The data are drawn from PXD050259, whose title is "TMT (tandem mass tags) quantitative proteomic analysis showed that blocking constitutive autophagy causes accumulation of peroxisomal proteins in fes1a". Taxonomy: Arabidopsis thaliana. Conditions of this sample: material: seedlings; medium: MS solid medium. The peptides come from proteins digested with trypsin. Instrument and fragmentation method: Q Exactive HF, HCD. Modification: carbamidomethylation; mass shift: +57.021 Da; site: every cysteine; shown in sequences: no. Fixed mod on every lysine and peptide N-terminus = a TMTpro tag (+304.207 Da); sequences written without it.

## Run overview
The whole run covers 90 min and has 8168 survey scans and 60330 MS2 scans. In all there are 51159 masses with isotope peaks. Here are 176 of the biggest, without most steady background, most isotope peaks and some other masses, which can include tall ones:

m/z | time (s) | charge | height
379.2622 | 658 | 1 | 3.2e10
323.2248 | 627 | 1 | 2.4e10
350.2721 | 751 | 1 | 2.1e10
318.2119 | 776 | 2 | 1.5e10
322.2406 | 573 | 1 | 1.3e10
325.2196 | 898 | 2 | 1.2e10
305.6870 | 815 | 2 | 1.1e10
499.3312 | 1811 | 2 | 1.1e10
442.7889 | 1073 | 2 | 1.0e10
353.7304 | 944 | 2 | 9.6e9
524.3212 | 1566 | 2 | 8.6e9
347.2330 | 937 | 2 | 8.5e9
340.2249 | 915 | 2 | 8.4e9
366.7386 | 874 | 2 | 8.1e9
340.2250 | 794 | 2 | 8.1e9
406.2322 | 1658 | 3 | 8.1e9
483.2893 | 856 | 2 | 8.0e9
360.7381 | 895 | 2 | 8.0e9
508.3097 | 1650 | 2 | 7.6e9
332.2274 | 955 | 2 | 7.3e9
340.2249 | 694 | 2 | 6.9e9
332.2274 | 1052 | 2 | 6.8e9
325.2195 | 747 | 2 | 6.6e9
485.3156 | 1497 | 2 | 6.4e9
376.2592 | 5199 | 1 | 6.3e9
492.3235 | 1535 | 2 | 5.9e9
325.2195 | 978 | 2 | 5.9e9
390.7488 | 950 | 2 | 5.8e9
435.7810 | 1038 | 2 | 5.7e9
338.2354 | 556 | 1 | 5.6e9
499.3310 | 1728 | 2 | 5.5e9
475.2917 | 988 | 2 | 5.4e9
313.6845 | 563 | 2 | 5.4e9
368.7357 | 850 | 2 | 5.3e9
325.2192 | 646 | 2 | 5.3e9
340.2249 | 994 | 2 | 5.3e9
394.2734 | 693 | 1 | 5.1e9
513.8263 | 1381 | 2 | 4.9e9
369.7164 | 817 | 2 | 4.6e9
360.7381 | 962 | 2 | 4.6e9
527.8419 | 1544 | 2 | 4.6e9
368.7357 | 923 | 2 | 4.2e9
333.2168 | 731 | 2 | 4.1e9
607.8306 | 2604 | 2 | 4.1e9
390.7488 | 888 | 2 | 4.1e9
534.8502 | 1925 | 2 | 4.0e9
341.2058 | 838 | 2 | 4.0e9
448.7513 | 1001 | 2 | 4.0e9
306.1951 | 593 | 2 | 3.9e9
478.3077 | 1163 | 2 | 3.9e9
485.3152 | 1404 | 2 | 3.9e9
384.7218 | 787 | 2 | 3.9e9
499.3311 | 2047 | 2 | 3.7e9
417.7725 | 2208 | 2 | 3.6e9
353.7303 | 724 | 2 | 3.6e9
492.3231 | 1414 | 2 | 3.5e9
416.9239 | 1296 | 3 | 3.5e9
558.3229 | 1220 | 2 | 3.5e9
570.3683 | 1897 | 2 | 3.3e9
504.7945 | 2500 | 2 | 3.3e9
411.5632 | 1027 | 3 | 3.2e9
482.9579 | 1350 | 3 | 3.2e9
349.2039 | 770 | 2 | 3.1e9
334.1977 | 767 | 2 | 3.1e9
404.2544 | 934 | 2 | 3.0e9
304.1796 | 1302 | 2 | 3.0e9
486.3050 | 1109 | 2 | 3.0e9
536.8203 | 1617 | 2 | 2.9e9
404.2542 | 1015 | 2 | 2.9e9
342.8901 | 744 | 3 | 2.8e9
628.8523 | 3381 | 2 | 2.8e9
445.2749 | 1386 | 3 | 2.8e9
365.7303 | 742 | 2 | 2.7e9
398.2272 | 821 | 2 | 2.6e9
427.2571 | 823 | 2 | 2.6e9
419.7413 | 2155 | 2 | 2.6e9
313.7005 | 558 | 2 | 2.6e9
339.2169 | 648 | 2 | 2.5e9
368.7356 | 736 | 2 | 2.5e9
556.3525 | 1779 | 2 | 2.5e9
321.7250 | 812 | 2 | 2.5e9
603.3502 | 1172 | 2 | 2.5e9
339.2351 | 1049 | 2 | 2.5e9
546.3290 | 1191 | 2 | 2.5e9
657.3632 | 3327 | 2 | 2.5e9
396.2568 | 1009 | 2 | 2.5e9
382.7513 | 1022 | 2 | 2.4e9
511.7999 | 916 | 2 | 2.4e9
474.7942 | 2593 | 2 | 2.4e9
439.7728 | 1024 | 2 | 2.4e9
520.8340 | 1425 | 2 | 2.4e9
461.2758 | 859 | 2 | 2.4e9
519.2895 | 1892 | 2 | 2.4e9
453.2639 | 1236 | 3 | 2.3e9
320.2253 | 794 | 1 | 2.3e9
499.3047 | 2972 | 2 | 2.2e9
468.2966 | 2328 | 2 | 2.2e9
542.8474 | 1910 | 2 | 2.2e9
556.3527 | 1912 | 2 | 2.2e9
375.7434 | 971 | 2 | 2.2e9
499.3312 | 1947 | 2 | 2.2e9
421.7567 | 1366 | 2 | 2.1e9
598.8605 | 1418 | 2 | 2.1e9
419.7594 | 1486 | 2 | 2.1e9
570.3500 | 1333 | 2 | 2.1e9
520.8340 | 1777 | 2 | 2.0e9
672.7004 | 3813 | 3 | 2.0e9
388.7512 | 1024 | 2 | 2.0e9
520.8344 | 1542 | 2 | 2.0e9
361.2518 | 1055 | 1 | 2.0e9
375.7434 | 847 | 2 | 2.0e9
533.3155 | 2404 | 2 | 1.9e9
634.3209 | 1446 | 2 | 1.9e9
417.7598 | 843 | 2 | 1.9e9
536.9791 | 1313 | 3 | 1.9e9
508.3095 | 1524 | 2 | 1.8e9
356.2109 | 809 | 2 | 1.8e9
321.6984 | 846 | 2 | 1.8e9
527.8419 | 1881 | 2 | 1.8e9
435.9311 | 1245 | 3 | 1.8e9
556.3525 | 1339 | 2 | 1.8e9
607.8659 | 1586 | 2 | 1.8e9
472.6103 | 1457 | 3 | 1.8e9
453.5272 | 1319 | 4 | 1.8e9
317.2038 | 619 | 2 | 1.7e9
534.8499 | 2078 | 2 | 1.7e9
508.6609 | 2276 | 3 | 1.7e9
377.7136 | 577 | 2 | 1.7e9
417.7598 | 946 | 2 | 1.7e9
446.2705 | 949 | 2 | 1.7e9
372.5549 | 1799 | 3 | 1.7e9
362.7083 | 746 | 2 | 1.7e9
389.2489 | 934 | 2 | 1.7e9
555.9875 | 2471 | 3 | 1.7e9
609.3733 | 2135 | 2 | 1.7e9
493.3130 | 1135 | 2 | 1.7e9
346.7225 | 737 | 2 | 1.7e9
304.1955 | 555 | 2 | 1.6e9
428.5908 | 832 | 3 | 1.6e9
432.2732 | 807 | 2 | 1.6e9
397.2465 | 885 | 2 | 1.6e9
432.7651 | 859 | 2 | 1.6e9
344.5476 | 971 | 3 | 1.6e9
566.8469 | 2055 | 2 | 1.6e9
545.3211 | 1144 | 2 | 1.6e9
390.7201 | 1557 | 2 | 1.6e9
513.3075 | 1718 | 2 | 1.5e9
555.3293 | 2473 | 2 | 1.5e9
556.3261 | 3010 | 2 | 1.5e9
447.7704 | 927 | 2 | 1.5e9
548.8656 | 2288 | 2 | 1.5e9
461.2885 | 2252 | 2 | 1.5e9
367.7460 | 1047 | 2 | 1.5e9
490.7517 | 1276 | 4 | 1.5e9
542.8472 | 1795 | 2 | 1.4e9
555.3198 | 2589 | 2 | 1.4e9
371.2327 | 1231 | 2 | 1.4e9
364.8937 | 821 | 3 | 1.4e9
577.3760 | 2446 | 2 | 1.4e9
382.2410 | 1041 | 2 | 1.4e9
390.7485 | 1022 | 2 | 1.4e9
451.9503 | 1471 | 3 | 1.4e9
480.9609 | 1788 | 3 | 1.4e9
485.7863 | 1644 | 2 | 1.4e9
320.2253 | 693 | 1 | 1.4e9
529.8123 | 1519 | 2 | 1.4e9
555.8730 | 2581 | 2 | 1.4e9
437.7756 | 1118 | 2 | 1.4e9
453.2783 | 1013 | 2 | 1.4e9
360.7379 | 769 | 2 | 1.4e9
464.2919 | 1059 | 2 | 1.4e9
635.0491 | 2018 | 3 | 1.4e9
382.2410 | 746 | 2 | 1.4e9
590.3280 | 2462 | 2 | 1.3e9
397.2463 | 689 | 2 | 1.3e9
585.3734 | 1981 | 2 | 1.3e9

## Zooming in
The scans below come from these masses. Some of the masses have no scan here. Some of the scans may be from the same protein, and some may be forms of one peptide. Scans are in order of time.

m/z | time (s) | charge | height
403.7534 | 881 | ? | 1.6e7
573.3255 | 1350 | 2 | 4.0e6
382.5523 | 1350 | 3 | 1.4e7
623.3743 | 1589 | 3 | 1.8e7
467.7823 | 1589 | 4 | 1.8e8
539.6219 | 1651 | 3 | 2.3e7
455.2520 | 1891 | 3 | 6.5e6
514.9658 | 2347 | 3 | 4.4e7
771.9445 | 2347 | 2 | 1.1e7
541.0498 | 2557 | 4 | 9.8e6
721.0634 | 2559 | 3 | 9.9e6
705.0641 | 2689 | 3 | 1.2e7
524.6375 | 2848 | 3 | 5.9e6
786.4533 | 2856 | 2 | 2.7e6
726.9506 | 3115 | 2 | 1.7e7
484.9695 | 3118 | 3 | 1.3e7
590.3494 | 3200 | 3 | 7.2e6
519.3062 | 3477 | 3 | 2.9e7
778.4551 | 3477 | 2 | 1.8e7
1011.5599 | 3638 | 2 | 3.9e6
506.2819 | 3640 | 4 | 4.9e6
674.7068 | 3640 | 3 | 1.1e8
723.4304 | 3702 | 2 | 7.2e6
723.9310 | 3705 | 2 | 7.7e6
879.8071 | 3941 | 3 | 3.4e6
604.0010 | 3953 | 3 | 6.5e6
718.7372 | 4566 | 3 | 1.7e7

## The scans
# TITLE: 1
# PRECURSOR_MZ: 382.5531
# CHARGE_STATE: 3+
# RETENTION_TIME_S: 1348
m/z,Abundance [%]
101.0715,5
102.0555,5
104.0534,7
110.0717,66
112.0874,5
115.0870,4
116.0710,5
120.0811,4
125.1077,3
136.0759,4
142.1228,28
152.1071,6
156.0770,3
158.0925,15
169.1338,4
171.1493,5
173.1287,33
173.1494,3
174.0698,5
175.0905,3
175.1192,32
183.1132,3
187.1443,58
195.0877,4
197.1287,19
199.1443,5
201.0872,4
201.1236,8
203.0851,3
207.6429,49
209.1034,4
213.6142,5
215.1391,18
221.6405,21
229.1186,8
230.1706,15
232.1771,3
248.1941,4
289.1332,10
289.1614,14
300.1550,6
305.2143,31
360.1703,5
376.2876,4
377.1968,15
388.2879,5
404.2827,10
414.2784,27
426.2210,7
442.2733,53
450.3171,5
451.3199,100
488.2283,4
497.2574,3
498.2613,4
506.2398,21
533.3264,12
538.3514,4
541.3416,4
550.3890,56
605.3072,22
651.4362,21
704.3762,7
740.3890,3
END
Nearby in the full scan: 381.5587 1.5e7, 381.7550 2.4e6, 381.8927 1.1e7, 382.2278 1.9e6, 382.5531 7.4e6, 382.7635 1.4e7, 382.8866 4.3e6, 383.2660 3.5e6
Proposed peptide: HVVEAMR
Conf.: near certain, 99%
Protein: At1g63610 (F24D7.19, Q9CAC8)
Peaks accounted for: imm(E) 102.0555, imm(M) 104.0534, imm(H) 110.0717, imm(R-NH3) 112.0874, y1-NH3 158.0925, y1 175.1192, b1++ 221.6405, y2-NH3 289.1332, int(VEA) 300.1550, cleaved tag 305.2143, y3-NH3 360.1703, y3 377.1968, a1 414.2784, b1 442.2733, y4-H2O 488.2283, y4 506.2398, b2 541.3416, y5 605.3072, y6 704.3762

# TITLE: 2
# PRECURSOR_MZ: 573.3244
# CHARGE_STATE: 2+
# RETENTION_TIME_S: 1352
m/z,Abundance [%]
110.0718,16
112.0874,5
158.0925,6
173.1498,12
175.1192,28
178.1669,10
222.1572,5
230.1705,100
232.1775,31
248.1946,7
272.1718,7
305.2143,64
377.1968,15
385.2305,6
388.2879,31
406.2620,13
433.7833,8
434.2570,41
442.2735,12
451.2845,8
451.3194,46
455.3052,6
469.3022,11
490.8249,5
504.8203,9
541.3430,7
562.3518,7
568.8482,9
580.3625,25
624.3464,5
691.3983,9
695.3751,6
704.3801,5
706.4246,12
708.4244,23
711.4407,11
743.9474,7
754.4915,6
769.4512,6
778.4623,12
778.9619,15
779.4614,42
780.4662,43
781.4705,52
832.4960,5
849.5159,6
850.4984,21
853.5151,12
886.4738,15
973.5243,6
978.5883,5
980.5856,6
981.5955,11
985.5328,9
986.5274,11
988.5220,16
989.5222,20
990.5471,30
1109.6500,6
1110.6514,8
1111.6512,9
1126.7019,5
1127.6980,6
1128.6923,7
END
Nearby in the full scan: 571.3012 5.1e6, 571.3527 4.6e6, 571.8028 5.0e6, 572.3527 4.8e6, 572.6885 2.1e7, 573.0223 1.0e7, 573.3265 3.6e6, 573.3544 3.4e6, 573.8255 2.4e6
Same neutral mass as scan 1, in a different charge state and at about the same time. Shared peaks include that scan's b1, b2, y1, y3 and y6.
Proposed peptide: HVVEAMR
Conf.: very likely, 85%
Protein: At1g63610 (F24D7.19, Q9CAC8)
Peaks accounted for: imm(H) 110.0718, imm(R-NH3) 112.0874, y1-NH3 158.0925, y1 175.1192, cleaved tag 305.2143, y3 377.1968, b4++ 385.2305, b1 442.2735, b2 541.3430, y6 704.3801, b4 769.4512

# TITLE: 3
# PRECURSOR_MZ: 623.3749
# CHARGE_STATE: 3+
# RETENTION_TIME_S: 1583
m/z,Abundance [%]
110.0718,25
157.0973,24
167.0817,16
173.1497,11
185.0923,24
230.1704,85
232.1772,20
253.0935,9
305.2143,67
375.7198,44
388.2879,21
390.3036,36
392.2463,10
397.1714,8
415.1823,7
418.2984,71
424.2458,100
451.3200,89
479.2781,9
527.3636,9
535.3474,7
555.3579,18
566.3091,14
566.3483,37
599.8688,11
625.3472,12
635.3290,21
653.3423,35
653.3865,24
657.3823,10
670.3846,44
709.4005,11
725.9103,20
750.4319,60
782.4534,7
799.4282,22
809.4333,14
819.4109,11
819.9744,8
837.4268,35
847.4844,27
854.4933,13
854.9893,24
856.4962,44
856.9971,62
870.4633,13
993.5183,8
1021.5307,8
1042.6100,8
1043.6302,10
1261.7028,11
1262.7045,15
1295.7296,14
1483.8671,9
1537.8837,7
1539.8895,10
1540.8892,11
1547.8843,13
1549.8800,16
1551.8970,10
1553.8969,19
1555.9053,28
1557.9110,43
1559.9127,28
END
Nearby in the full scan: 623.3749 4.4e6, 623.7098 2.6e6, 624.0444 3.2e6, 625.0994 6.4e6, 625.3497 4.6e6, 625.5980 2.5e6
Proposed peptide: LHDEAKDK
Conf.: near certain, 99%
Protein: Proteasome subunit alpha type-3 (PAG1, O23715)
Peaks accounted for: imm(H) 110.0718, cleaved tag 305.2143, a1 390.3036, b1 418.2984, y1 451.3200, a2 527.3636, y4++ 535.3474, b2 555.3579, y2 566.3483, y5++ 599.8688, y6++ 657.3823, b3 670.3846, b7++ 709.4005, y7++ 725.9103, b4 799.4282, b5 870.4633

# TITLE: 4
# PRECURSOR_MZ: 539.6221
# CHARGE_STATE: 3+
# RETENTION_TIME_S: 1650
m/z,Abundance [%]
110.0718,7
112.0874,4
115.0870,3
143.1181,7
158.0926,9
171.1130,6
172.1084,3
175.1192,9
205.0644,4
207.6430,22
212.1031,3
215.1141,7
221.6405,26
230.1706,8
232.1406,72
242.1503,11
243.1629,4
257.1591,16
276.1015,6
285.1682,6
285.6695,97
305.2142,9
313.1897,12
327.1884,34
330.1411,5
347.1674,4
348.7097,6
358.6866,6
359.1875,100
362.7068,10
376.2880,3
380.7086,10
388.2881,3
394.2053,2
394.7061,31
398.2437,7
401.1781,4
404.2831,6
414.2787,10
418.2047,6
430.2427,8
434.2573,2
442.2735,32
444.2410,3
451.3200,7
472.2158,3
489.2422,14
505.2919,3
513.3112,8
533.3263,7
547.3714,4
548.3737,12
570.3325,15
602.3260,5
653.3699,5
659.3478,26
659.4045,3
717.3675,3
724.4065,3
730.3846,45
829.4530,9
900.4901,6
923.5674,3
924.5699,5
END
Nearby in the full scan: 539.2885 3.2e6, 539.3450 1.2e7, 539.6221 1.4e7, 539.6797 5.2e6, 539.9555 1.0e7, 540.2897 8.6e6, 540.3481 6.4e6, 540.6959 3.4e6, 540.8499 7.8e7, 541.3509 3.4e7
Proposed peptide: HAGM(+15.99)AVAGLAADGR
Conf.: near certain, 99%
Protein: Proteasome subunit alpha type-3 (PAG1, O23715)
Peaks accounted for: imm(H) 110.0718, imm(R-NH3) 112.0874, int(AV-CO) 143.1181, y1-NH3 158.0926, int(AV) 171.1130, y1 175.1192, int(GM(+15.99)) 205.0644, y2-NH3 215.1141, b1++ 221.6405, y2 232.1406, int(AVA) 242.1503, b2++ 257.1591, int(AGM(+15.99)) 276.1015, b3++ 285.6695, cleaved tag 305.2142, int(AGLA) 313.1897, y3-NH3 330.1411, y3 347.1674, b4++ 359.1875, b5++ 394.7061, y4-NH3 401.1781, a1 414.2787, y4 418.2047, b1 442.2735, b6++ 444.2410, y5-NH3 472.2158, y5 489.2422, b2 513.3112, b3 570.3325, y6 602.3260, b4-CH4SO 653.3699, y7 659.3478, b4 717.3675, b5-CH4SO 724.4065, y8 730.3846, y9 829.4530, y10 900.4901

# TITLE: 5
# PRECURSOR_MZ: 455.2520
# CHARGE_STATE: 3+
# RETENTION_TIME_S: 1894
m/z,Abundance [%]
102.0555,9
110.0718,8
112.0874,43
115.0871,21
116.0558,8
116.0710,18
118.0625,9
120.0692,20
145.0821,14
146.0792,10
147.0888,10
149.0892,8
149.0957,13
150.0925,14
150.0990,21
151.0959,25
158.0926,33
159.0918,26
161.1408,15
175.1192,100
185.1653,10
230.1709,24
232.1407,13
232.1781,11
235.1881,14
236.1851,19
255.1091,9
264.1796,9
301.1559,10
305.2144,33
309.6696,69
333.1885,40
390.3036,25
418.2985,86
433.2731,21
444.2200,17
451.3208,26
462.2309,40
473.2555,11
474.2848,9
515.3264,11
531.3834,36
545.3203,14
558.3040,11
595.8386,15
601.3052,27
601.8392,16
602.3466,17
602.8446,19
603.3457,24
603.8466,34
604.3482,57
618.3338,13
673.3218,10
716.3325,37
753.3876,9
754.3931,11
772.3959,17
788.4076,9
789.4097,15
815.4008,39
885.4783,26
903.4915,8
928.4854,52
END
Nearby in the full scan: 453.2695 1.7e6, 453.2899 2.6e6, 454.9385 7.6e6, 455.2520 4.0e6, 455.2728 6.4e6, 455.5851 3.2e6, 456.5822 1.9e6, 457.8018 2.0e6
Proposed peptide: DRNEAWIR
Conf.: very likely, 90%
Protein: Acireductone dioxygenase 2 (ARD2, Q8GXE2) (or a close relative)
Peaks accounted for: imm(E) 102.0555, imm(R-NH3) 112.0874, y1-NH3 158.0926, imm(W) 159.0918, y1 175.1192, cleaved tag 305.2144, y3 474.2848, y4 545.3203, y6 788.4076

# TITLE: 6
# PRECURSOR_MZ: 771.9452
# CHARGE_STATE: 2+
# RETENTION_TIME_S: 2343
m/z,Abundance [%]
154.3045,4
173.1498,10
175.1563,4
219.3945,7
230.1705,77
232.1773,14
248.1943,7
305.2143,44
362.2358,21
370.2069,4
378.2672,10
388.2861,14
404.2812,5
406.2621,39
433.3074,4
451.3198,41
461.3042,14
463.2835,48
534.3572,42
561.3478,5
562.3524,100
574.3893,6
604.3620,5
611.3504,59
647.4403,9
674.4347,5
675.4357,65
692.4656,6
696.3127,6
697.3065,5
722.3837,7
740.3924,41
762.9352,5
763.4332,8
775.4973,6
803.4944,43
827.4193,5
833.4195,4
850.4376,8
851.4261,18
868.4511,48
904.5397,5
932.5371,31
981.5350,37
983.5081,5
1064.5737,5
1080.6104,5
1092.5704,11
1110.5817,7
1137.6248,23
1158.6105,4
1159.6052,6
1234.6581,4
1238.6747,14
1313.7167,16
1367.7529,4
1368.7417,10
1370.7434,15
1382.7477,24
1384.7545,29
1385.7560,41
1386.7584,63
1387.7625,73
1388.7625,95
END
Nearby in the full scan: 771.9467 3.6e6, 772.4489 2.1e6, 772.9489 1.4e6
Proposed peptide: TGVIQECK
Conf.: near certain, 99%
Protein: Ribosomal protein S21 family protein (GHS1, A0A1I9LRJ3)
Peaks accounted for: cleaved tag 305.2143, a1 378.2672, b1 406.2621, y1-H2O 433.3074, y1 451.3198, b2 463.2835, a3 534.3572, b3 562.3524, y2 611.3504, a4 647.4403, b4 675.4357, y3-H2O 722.3837, y3 740.3924, precursor-H2O++ 762.9352, precursor-NH3++ 763.4332, a5 775.4973, b5 803.4944, y4-H2O 850.4376, y4-NH3 851.4261, y4 868.4511, a6 904.5397, b6 932.5371, y5 981.5350, a7 1064.5737, y6 1080.6104, b7 1092.5704, y7 1137.6248

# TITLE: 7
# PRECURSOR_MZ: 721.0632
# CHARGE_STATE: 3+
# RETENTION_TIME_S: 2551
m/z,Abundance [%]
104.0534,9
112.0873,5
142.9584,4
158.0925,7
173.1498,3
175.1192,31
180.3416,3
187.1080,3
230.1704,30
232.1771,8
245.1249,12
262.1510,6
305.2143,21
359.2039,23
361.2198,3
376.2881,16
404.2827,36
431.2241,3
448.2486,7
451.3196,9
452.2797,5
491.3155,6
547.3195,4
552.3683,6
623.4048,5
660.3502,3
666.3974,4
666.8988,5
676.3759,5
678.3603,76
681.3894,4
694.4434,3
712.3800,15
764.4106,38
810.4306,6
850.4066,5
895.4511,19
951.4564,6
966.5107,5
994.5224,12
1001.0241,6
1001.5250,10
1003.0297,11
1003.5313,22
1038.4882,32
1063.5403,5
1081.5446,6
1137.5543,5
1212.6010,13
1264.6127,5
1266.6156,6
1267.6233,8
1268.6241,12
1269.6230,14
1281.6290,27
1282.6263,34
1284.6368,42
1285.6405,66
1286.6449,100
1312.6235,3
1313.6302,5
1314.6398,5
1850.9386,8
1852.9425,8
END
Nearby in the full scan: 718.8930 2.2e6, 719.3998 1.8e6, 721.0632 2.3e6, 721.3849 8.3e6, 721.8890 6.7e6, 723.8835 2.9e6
Proposed peptide: FTQETREEAAAATK
Conf.: very likely, 90%
Protein: Ribosomal protein S21 family protein (GHS1, A0A1I9LRJ3)
Peaks accounted for: imm(R-NH3) 112.0873, cleaved tag 305.2143, y1 451.3196, b1 452.2797, y2 552.3683, y3 623.4048, y10++ 676.3759, b3 681.3894, y4 694.4434, b4 810.4306
Likely co-fragmented peptide: VSTGDMVSVSR, charge 2, m/z 721.39; its peaks: y1 175.1192, y2 262.1510, y3 361.2198, y4 448.2486, b2 491.3155, y5 547.3195, y6 678.3603, b5 764.4106, y8 850.4066, b6 895.4511, y9 951.4564, b7 994.5224, y10 1038.4882, b8 1081.5446

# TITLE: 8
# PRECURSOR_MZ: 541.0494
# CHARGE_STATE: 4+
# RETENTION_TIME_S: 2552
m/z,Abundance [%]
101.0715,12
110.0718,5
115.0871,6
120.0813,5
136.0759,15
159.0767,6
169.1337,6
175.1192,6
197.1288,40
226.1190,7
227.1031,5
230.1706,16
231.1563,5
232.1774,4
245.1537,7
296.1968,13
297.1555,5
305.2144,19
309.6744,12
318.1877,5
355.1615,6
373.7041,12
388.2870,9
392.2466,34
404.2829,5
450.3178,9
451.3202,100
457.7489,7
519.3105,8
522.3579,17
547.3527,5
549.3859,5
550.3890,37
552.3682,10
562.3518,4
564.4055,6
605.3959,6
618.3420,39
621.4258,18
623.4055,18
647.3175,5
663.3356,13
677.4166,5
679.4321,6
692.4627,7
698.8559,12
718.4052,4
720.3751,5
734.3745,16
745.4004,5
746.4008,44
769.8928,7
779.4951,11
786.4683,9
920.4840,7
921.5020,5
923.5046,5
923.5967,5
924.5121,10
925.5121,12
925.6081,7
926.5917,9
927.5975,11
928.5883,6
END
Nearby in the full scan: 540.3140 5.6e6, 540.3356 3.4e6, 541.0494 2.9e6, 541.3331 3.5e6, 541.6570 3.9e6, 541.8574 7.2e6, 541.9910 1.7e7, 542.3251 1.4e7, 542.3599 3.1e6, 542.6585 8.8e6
Same neutral mass as scan 7, at another charge and at about the same time. Recurring here: scan 7's y1, y2 and y3.
Proposed peptide: FTQETREEAAAATK
Conf.: very likely, 90%
Protein: Ribosomal protein S21 family protein (GHS1, A0A1I9LRJ3)
Peaks accounted for: imm(Q) 101.0715, imm(F) 120.0813, cleaved tag 305.2144, y1 451.3202, y2 552.3682, y3-H2O 605.3959, y3 623.4055, b8++ 663.3356, y4-NH3 677.4166, b9++ 698.8559, b10++ 734.3745, b11++ 769.8928
Likely co-fragmented peptide: SPEQVSAAVK, charge 3, m/z 541.99; its peaks: y2 550.3890, b3 618.3420, y3 621.4258, y4 692.4627, b4 746.4008, y5 779.4951

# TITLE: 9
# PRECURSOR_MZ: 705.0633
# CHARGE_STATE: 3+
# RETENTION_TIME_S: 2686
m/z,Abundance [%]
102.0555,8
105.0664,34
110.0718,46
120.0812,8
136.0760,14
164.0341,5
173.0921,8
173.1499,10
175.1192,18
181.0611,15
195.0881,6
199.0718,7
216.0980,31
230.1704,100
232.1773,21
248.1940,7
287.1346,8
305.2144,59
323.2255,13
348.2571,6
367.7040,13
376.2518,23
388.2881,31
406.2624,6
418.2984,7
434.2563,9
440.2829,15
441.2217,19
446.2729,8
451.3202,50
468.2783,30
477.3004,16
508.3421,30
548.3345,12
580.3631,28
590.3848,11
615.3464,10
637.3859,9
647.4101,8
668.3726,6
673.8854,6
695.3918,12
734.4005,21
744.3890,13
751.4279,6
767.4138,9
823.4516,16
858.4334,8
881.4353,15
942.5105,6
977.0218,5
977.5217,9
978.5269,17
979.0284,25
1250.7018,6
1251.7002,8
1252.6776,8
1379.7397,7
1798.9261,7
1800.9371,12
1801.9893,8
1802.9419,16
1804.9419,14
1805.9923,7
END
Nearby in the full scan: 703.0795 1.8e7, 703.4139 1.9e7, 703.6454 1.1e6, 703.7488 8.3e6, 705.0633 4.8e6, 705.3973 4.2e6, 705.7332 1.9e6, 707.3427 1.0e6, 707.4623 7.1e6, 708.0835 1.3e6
Proposed peptide: YFENKQDEK
Conf.: near certain, 99%
Protein: Ribosomal protein S21 family protein (GHS1, A0A1I9LRJ3)
Peaks accounted for: imm(E) 102.0555, imm(F) 120.0812, imm(Y) 136.0760, cleaved tag 305.2144, a1 440.2829, y1 451.3202, b1 468.2783, y2 580.3631, b2 615.3464, y3 695.3918, b3 744.3890, b7++ 767.4138, y4 823.4516, b4 858.4334

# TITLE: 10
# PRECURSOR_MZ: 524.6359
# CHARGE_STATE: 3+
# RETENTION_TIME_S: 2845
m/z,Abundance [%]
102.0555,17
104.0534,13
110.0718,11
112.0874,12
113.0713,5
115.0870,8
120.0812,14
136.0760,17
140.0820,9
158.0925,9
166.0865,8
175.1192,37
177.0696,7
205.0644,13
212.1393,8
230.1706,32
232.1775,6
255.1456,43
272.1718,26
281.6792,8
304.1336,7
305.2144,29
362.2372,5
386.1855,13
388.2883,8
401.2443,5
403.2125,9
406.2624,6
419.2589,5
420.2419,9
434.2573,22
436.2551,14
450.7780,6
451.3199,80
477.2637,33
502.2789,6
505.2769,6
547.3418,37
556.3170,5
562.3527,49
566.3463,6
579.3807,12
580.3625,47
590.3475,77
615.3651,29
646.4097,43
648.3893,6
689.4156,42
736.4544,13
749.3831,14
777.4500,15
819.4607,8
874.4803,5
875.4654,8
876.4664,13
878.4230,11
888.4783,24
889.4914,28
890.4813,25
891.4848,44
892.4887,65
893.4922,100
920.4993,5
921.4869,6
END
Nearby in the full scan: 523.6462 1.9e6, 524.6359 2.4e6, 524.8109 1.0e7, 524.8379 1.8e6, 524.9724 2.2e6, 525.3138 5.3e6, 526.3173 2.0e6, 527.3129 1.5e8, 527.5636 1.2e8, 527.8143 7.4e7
Proposed peptide: DGIVM(+15.99)GVEK
Conf.: near certain, 99%
Protein: Proteasome subunit alpha type-3 (PAG1, O23715)
Peaks accounted for: imm(E) 102.0555, imm(M) 104.0534, y2-H2O++ 281.6792, int(VM(+15.99)G) 304.1336, cleaved tag 305.2144, b1 420.2419, y1 451.3199, b2 477.2637, a3 562.3527, y2 580.3625, b3 590.3475, b4 689.4156, y4 736.4544, b6-H2O 875.4654

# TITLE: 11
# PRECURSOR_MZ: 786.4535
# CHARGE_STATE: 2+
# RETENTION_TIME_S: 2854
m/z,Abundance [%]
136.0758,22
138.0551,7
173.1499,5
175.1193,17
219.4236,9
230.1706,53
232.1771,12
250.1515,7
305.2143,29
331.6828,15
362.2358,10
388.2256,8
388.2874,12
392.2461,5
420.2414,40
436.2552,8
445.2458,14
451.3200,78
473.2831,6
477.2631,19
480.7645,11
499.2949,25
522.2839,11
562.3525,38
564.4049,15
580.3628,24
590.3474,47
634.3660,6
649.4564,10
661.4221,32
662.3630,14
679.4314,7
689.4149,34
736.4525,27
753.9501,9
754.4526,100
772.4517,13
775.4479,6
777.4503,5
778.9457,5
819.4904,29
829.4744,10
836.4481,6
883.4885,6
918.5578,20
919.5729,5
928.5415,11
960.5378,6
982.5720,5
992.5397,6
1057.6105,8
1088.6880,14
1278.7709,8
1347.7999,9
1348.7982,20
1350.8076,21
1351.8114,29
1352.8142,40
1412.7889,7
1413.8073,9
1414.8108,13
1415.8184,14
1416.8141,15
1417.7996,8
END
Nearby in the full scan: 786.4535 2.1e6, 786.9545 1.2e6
The same neutral mass as scan 10, at another charge and at about the same time. Shared peaks include scan 10's b1, b2, b3, b4, y1, y2 and y4.
Proposed peptide: DGIVM(+15.99)GVEK
Conf.: near certain, 99%
Protein: Proteasome subunit alpha type-3 (PAG1, O23715)
Peaks accounted for: cleaved tag 305.2143, a1 392.2461, b1 420.2414, y1 451.3200, b2 477.2631, a3 562.3525, y2 580.3628, b3 590.3474, y3-H2O 661.4221, y3 679.4314, b4 689.4149, y4 736.4525, precursor-CH4SO++ 754.4526, b5-CH4SO 772.4517, precursor-H2O++ 777.4503, y5-CH4SO 819.4904, b6-CH4SO 829.4744, b5 836.4481, y5 883.4885, y6-CH4SO 918.5578, b7-CH4SO 928.5415, b7 992.5397

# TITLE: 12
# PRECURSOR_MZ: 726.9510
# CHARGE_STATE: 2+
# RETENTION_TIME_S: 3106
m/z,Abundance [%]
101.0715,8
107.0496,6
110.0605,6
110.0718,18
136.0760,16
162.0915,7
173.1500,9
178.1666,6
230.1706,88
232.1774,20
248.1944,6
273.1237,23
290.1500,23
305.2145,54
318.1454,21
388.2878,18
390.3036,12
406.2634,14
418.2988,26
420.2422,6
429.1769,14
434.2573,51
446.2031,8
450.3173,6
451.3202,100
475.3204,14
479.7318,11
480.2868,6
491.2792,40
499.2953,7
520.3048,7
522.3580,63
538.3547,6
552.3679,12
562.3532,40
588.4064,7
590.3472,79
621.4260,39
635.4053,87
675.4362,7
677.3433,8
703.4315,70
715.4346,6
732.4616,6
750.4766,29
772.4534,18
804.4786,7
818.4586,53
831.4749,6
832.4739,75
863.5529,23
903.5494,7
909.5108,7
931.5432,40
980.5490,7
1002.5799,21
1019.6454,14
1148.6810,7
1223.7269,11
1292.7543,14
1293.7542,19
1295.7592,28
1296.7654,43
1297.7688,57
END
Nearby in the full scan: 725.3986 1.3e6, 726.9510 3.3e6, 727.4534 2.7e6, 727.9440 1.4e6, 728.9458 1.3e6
Proposed peptide: EGVIEVAK
Conf.: near certain, 99%
Protein: Proteasome subunit alpha type-3 (PAG1, O23715)
Peaks accounted for: cleaved tag 305.2145, a1 406.2634, b1 434.2573, y1 451.3202, b2 491.2792, y2 522.3580, a3 562.3532, b3 590.3472, y3 621.4260, a4 675.4362, b4 703.4315, y4-H2O 732.4616, a5 804.4786, b5 832.4739, y5 863.5529, a6 903.5494, b6 931.5432, b7 1002.5799, y7 1019.6454

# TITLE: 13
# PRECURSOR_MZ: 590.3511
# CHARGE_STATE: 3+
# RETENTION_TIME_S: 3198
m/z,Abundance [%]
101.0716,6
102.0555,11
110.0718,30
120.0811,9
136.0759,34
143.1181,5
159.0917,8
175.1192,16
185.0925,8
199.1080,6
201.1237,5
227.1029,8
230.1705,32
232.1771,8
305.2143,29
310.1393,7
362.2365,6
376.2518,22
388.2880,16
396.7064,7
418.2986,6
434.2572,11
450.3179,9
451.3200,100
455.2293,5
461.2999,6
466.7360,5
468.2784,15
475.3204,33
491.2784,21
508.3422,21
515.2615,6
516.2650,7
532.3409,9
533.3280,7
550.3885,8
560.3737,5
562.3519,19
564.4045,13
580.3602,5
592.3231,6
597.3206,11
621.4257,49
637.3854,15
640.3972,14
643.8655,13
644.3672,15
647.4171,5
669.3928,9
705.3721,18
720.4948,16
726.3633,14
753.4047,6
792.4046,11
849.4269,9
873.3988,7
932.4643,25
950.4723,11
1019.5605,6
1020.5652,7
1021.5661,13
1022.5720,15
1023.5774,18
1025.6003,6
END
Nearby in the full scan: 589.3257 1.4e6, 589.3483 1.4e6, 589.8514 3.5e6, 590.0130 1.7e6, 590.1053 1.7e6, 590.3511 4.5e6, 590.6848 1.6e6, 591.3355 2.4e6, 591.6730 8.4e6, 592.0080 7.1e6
Proposed peptide: AVDN(+0.98)SGTVVGIK
Conf.: near certain, 98%
Protein: Proteasome subunit alpha type-3 (PAG1, O23715)
Peaks accounted for: cleaved tag 305.2143, b1 376.2518, y1 451.3200, b2 475.3204, a3 562.3519, y2 564.4045, y3 621.4257, b4 705.3721, y4 720.4948, b5 792.4046, b6 849.4269, b7-H2O 932.4643, b7 950.4723

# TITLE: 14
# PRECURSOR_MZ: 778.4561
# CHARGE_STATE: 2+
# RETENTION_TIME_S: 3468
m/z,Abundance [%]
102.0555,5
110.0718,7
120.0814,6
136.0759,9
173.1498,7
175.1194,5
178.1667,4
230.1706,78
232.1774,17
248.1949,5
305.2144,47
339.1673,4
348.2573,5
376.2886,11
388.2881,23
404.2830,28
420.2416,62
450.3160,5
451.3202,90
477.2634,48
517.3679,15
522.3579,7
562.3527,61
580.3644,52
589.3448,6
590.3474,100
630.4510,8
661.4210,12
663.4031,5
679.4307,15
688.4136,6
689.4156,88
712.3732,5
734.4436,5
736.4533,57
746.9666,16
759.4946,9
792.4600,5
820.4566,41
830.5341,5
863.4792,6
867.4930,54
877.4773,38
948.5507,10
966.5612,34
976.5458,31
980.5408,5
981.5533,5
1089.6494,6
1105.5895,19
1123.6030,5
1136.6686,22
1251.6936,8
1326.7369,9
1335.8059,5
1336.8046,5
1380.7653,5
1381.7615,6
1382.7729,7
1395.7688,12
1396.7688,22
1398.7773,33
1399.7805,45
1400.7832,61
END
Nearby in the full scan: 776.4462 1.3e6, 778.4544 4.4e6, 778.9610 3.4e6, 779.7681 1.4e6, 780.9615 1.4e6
Relative to scan 10, this peptide measures about 15.99 Da lighter. Recurring here: that scan's b1, b2, b3, b4, y1, y2 and y4.
Proposed peptide: DGIVMGVEK
Conf.: near certain, 99%
Protein: Proteasome subunit alpha type-3 (PAG1, O23715)
Peaks accounted for: imm(E) 102.0555, cleaved tag 305.2144, b1 420.2416, y1 451.3202, b2 477.2634, a3 562.3527, y2 580.3644, b3 590.3474, y3-H2O 661.4210, y3 679.4307, b4 689.4156, y4 736.4533, a5 792.4600, b5 820.4566, y5 867.4930, b6 877.4773, y6-H2O 948.5507, y6 966.5612, b7 976.5458, b8 1105.5895, y8 1136.6686

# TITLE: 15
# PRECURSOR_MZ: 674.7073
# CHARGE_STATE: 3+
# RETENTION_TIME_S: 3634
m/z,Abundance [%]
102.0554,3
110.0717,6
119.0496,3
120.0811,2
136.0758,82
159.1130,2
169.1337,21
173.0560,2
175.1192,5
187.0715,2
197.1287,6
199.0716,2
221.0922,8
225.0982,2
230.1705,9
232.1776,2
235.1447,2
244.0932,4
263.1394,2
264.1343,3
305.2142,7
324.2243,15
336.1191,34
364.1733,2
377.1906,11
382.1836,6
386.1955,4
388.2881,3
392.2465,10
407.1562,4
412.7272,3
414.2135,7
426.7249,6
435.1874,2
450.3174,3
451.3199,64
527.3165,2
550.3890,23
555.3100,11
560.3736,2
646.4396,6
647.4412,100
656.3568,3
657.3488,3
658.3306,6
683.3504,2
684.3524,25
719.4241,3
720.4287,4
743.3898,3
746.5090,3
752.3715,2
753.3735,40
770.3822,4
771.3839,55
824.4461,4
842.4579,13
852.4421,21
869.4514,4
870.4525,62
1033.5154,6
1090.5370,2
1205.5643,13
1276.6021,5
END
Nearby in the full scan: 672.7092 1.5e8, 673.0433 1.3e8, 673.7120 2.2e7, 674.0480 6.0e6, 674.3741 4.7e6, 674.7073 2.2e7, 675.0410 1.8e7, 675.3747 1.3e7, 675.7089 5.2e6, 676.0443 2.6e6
Proposed peptide: SYESVYGDAVPVK
Conf.: near certain, 99%
Protein: Proteasome subunit alpha type-3 (PAG1, O23715)
Peaks accounted for: imm(E) 102.0554, imm(Y) 136.0758, int(VP-CO) 169.1337, int(GD) 173.0560, int(DA) 187.0715, int(VP) 197.1287, int(YG) 221.0922, int(VY-CO) 235.1447, int(GDA) 244.0932, int(VY) 263.1394, cleaved tag 305.2142, y3++ 324.2243, int(YGD) 336.1191, b1 392.2465, int(YGDA) 407.1562, int(VYGD) 435.1874, y1 451.3199, a2 527.3165, y2 550.3890, b2 555.3100, y3 647.4412, a3 656.3568, b3 684.3524, a4 743.3898, y4 746.5090, b4-H2O 753.3735, b4 771.3839, a5 842.4579, b5-H2O 852.4421, b5 870.4525, b6 1033.5154, b7 1090.5370, b8 1205.5643, b9 1276.6021

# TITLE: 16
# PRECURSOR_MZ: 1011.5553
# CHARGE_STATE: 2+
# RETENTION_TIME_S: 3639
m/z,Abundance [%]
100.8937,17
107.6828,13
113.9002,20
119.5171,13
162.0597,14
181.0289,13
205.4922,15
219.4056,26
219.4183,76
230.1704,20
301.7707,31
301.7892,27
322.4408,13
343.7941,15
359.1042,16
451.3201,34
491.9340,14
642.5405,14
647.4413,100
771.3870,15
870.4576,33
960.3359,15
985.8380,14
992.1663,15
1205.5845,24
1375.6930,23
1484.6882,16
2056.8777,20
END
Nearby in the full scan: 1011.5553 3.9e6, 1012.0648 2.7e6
Same neutral mass as scan 15, in a different charge state and at about the same time. Shared peaks include scan 15's b4, b5, b8, y1 and y3.
Proposed peptide: SYESVYGDAVPVK
Conf.: very likely, 90%
Protein: Proteasome subunit alpha type-3 (PAG1, O23715)
Peaks accounted for: y1 451.3201, y3 647.4413, b4 771.3870, b5 870.4576, b8 1205.5845, b10 1375.6930

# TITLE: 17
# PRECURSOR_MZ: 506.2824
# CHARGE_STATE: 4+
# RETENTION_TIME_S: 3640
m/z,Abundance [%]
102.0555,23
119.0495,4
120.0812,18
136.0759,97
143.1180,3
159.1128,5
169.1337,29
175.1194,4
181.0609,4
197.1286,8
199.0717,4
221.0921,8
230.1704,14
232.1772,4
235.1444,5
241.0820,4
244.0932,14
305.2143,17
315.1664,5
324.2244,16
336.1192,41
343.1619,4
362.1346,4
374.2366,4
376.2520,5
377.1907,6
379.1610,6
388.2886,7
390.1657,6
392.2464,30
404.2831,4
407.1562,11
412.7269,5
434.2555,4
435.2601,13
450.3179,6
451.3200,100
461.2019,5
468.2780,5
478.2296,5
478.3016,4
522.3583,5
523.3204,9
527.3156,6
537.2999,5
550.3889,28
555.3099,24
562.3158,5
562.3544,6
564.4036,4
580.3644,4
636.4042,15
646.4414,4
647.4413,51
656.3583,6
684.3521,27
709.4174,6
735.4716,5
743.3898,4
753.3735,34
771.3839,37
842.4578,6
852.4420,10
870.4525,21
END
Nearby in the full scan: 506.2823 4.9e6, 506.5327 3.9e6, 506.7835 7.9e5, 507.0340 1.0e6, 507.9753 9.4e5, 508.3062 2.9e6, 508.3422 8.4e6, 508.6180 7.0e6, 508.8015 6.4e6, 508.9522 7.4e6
The same neutral mass as scan 15, at another charge and at about the same time. The peaks in common include scan 15's b2, b3, b4, b5, y1, y2, y3 and y3++.
Proposed peptide: SYESVYGDAVPVK
Conf.: near certain, 99%
Protein: Proteasome subunit alpha type-3 (PAG1, O23715)
Peaks accounted for: imm(E) 102.0555, imm(Y) 136.0759, int(VP-CO) 169.1337, int(VP) 197.1286, int(YG) 221.0921, int(GDA) 244.0932, cleaved tag 305.2143, y3++ 324.2244, int(YGD) 336.1192, int(GDAV) 343.1619, b1 392.2464, int(YGDA) 407.1562, y1 451.3200, a2 527.3156, b2-H2O 537.2999, y2 550.3889, b2 555.3099, y3 647.4413, a3 656.3583, b3 684.3521, a4 743.3898, b4-H2O 753.3735, b4 771.3839, a5 842.4578, b5-H2O 852.4420, b5 870.4525

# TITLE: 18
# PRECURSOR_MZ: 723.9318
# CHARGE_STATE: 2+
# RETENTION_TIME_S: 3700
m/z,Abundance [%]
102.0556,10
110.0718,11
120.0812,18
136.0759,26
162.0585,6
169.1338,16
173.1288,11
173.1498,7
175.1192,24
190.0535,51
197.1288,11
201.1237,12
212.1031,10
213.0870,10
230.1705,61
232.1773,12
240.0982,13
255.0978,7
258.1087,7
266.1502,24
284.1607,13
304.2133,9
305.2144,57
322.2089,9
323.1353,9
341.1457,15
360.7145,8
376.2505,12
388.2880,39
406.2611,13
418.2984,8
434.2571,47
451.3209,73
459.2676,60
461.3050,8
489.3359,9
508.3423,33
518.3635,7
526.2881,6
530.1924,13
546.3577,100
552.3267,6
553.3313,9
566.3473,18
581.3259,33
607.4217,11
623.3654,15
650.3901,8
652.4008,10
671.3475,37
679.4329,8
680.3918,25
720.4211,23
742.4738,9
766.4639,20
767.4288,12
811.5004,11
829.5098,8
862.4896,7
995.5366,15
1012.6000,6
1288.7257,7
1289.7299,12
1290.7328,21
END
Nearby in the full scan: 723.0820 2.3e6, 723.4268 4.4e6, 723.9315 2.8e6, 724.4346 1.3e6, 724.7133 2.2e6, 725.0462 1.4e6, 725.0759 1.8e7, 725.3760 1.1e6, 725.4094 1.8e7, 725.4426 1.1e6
Proposed peptide: EFVSLDK selected as M+1
Conf.: near certain, 99%
Protein: Acireductone dioxygenase 2 (ARD2, Q8GXE2) (or a close relative)
Peaks accounted for: imm(E) 102.0556, imm(F) 120.0812, cleaved tag 305.2144, a1 406.2611, b1 434.2571, y1 451.3209, a2 553.3313, y2 566.3473, b2 581.3259, a3 652.4008, y3 679.4329, b3 680.3918, y4 766.4639, b4 767.4288, b6 995.5366, y6 1012.6000

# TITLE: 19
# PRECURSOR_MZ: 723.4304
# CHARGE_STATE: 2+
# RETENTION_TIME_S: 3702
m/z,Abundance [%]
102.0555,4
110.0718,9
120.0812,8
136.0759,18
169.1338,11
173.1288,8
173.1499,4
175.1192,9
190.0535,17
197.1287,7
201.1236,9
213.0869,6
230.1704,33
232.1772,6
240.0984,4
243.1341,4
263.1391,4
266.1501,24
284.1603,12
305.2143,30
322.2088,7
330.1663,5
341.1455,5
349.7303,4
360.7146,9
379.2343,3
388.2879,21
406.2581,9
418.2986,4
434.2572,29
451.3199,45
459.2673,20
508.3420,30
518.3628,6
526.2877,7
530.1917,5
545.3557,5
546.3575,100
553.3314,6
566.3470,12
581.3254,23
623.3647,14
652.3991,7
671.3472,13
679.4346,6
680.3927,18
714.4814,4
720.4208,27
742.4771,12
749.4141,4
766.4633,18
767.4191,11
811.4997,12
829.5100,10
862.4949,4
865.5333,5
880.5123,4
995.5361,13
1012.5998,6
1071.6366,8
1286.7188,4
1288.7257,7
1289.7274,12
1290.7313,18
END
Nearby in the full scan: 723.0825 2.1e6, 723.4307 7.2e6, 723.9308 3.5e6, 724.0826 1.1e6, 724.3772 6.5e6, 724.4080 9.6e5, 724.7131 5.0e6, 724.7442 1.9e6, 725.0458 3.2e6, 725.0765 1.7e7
Proposed peptide: EFVSLDK
Conf.: near certain, 99%
Protein: Acireductone dioxygenase 2 (ARD2, Q8GXE2) (or a close relative)
Peaks accounted for: imm(E) 102.0555, imm(F) 120.0812, cleaved tag 305.2143, a1 406.2581, b1 434.2572, y1 451.3199, a2 553.3314, y2 566.3470, b2 581.3254, a3 652.3991, y3 679.4346, b3 680.3927, b4-H2O 749.4141, y4 766.4633, b4 767.4191, b5-H2O 862.4949, y5 865.5333, b5 880.5123, b6 995.5361, y6 1012.5998

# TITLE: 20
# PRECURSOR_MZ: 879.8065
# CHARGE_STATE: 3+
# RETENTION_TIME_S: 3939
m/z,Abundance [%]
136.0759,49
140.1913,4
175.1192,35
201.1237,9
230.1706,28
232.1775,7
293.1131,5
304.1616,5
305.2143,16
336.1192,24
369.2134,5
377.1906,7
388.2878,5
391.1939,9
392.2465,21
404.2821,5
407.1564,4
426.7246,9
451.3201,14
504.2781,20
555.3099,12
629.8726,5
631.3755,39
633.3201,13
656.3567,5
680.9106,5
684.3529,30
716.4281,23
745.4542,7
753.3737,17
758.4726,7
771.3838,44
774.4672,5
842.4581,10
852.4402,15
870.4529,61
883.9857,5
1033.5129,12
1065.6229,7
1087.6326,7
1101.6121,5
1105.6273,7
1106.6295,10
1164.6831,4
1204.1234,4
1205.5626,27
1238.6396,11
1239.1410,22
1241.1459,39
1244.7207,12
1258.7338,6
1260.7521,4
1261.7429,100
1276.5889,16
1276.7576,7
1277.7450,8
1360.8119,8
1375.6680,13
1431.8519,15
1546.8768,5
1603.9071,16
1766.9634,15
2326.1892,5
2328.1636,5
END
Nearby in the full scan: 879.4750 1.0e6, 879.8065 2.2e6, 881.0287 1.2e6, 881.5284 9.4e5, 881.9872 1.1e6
Proposed peptide: SYESVYGDAVPVKELSER selected as M+1
Conf.: near certain, 99%
Protein: Proteasome subunit alpha type-3 (PAG1, O23715)
Peaks accounted for: imm(Y) 136.0759, y1 175.1192, int(LS) 201.1237, int(YE) 293.1131, y2 304.1616, cleaved tag 305.2143, int(YGD) 336.1192, y3 391.1939, b1 392.2465, int(YGDA) 407.1564, y4 504.2781, b2 555.3099, y8++ 631.3755, y5 633.3201, a3 656.3567, y9++ 680.9106, b3 684.3529, y10++ 716.4281, b4-H2O 753.3737, int(PVKE) 758.4726, b4 771.3838, a5 842.4581, b5-H2O 852.4402, b5 870.4529, y13++ 883.9857, b6 1033.5129, y6 1065.6229, y7 1164.6831, b8 1205.5626, y8-NH3 1244.7207, y8 1261.7429, y9 1360.8119, b10 1375.6680, y10 1431.8519, y11 1546.8768, y12 1603.9071, y13 1766.9634

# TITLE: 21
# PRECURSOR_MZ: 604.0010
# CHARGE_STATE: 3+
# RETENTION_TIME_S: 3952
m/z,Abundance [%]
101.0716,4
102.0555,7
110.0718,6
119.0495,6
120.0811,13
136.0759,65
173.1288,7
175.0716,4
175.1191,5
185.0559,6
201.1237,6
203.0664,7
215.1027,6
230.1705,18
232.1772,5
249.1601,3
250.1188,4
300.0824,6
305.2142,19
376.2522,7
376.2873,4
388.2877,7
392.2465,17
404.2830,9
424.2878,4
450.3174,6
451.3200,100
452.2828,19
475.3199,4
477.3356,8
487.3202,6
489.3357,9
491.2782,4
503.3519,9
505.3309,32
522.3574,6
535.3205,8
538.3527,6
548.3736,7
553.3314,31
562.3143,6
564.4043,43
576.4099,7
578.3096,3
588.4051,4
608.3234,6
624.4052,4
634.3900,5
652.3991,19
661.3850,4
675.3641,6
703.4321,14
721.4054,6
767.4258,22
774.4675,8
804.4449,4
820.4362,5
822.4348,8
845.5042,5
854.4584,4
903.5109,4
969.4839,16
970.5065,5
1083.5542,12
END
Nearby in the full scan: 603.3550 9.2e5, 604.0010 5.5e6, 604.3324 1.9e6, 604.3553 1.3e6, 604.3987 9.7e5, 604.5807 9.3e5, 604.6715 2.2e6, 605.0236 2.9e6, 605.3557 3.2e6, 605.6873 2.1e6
Proposed peptide: FTVDSDNYIK
Conf.: near certain, 99%
Protein: Acireductone dioxygenase 2 (ARD2, Q8GXE2) (or a close relative)
Peaks accounted for: imm(F) 120.0811, imm(Y) 136.0759, int(TV-CO) 173.1288, int(DS-CO) 175.0716, int(DS-H2O) 185.0559, int(TV) 201.1237, int(DS) 203.0664, int(VD) 215.1027, cleaved tag 305.2142, a1 424.2878, y1 451.3200, b1 452.2828, b2-H2O 535.3205, b2 553.3314, y2 564.4043, a3 624.4052, b3-H2O 634.3900, b3 652.3991, b4 767.4258, b5 854.4584, b6 969.4839

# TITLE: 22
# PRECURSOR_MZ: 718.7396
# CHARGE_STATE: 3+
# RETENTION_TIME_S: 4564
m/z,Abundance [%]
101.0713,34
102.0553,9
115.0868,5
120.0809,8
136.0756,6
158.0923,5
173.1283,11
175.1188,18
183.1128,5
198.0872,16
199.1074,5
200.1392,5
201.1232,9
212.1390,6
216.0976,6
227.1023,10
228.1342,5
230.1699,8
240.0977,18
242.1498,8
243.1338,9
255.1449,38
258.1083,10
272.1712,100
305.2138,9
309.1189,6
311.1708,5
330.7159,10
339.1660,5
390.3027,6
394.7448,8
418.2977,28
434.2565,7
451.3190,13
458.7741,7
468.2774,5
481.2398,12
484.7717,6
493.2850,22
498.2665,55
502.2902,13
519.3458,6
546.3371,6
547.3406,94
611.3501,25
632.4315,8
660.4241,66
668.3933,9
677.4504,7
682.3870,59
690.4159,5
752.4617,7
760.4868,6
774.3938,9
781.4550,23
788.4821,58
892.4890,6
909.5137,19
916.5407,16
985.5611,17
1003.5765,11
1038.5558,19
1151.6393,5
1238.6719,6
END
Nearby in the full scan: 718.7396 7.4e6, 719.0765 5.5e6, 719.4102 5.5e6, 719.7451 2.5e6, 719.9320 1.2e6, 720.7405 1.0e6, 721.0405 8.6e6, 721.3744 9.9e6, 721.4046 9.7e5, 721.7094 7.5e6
Proposed peptide: LELQQSLEQVALPEPR
Conf.: near certain, 99%
Protein: At1g63610 (F24D7.19, Q9CAC8)
Peaks accounted for: imm(Q) 101.0713, imm(E) 102.0553, y1-NH3 158.0923, int(SL-CO) 173.1283, y1 175.1188, int(SL-H2O) 183.1128, int(QS-H2O) 198.0872, int(PE-CO) 199.1074, int(QV-CO) 200.1392, int(SL) 201.1232, int(QS) 216.0976, int(PE) 227.1023, int(QV) 228.1342, int(EQ-H2O) 240.0977, int(LQ) 242.1498, int(EL) 243.1338, y2-NH3 255.1449, int(EQ) 258.1083, y2 272.1712, cleaved tag 305.2138, a1 390.3027, b1 418.2977, y4-NH3 481.2398, y4 498.2665, a2 519.3458, b2 547.3406, y5 611.3501, a3 632.4315, b3 660.4241, y6 682.3870, a4 760.4868, y7 781.4550, b4 788.4821, y8-NH3 892.4890, y8 909.5137, b5 916.5407, b6-H2O 985.5611, b6 1003.5765, y9 1038.5558, y10 1151.6393, y11 1238.6719

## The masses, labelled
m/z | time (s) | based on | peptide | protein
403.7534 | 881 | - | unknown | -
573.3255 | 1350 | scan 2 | HVVEAMR | F24D7.19
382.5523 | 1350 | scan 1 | HVVEAMR | F24D7.19
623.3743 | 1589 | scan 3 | LHDEAKDK | PAG1
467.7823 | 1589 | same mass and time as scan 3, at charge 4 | LHDEAKDK | PAG1
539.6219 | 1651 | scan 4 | HAGM(+15.99)AVAGLAADGR | PAG1
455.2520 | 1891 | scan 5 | DRNEAWIR | ARD2 (or a close relative)
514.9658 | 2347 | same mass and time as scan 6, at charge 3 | TGVIQECK | GHS1
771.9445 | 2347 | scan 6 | TGVIQECK | GHS1
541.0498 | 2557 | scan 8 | FTQETREEAAAATK | GHS1
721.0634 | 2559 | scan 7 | FTQETREEAAAATK | GHS1
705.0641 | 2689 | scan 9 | YFENKQDEK | GHS1
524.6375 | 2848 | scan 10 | DGIVM(+15.99)GVEK | PAG1
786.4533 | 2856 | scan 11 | DGIVM(+15.99)GVEK | PAG1
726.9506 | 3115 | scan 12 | EGVIEVAK | PAG1
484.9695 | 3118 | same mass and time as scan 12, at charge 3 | EGVIEVAK | PAG1
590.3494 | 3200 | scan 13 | AVDN(+0.98)SGTVVGIK | PAG1
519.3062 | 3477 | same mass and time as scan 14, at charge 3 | DGIVMGVEK | PAG1
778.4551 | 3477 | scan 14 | DGIVMGVEK | PAG1
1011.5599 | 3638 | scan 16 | SYESVYGDAVPVK | PAG1
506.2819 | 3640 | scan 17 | SYESVYGDAVPVK | PAG1
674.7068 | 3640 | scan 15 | SYESVYGDAVPVK | PAG1
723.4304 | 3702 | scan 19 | EFVSLDK | ARD2 (or a close relative)
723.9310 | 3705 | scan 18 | EFVSLDK selected as M+1 | ARD2 (or a close relative)
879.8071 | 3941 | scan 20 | SYESVYGDAVPVKELSER selected as M+1 | PAG1
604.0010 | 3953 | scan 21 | FTVDSDNYIK | ARD2 (or a close relative)
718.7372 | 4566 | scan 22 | LELQQSLEQVALPEPR | F24D7.19

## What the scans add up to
- Scans 1, 2 and 22: 2 peptides of At1g63610 (F24D7.19, Q9CAC8). These scans cover residues 111-117 and 164-179 of its 340 residues.
- Scans 3, 4, 10, 11, 12, 13, 14, 15, 16, 17 and 20: 7 peptides of Proteasome subunit alpha type-3 (PAG1, O23715). These scans cover residues 30-41, 44-52, 73-86, 98-115, 188-195 and 200-207 of its 249 residues.
- Scans 5, 18, 19 and 21: 3 peptides of Acireductone dioxygenase 2 (ARD2, Q8GXE2). These scans cover residues 35-41, 120-127 and 146-155 of its 192 residues. Each could also come from a close relative.
- Scans 6, 7, 8 and 9: 3 peptides of Ribosomal protein S21 family protein (GHS1, A0A1I9LRJ3). These scans cover residues 111-118, 122-130 and 150-163 of its 218 residues.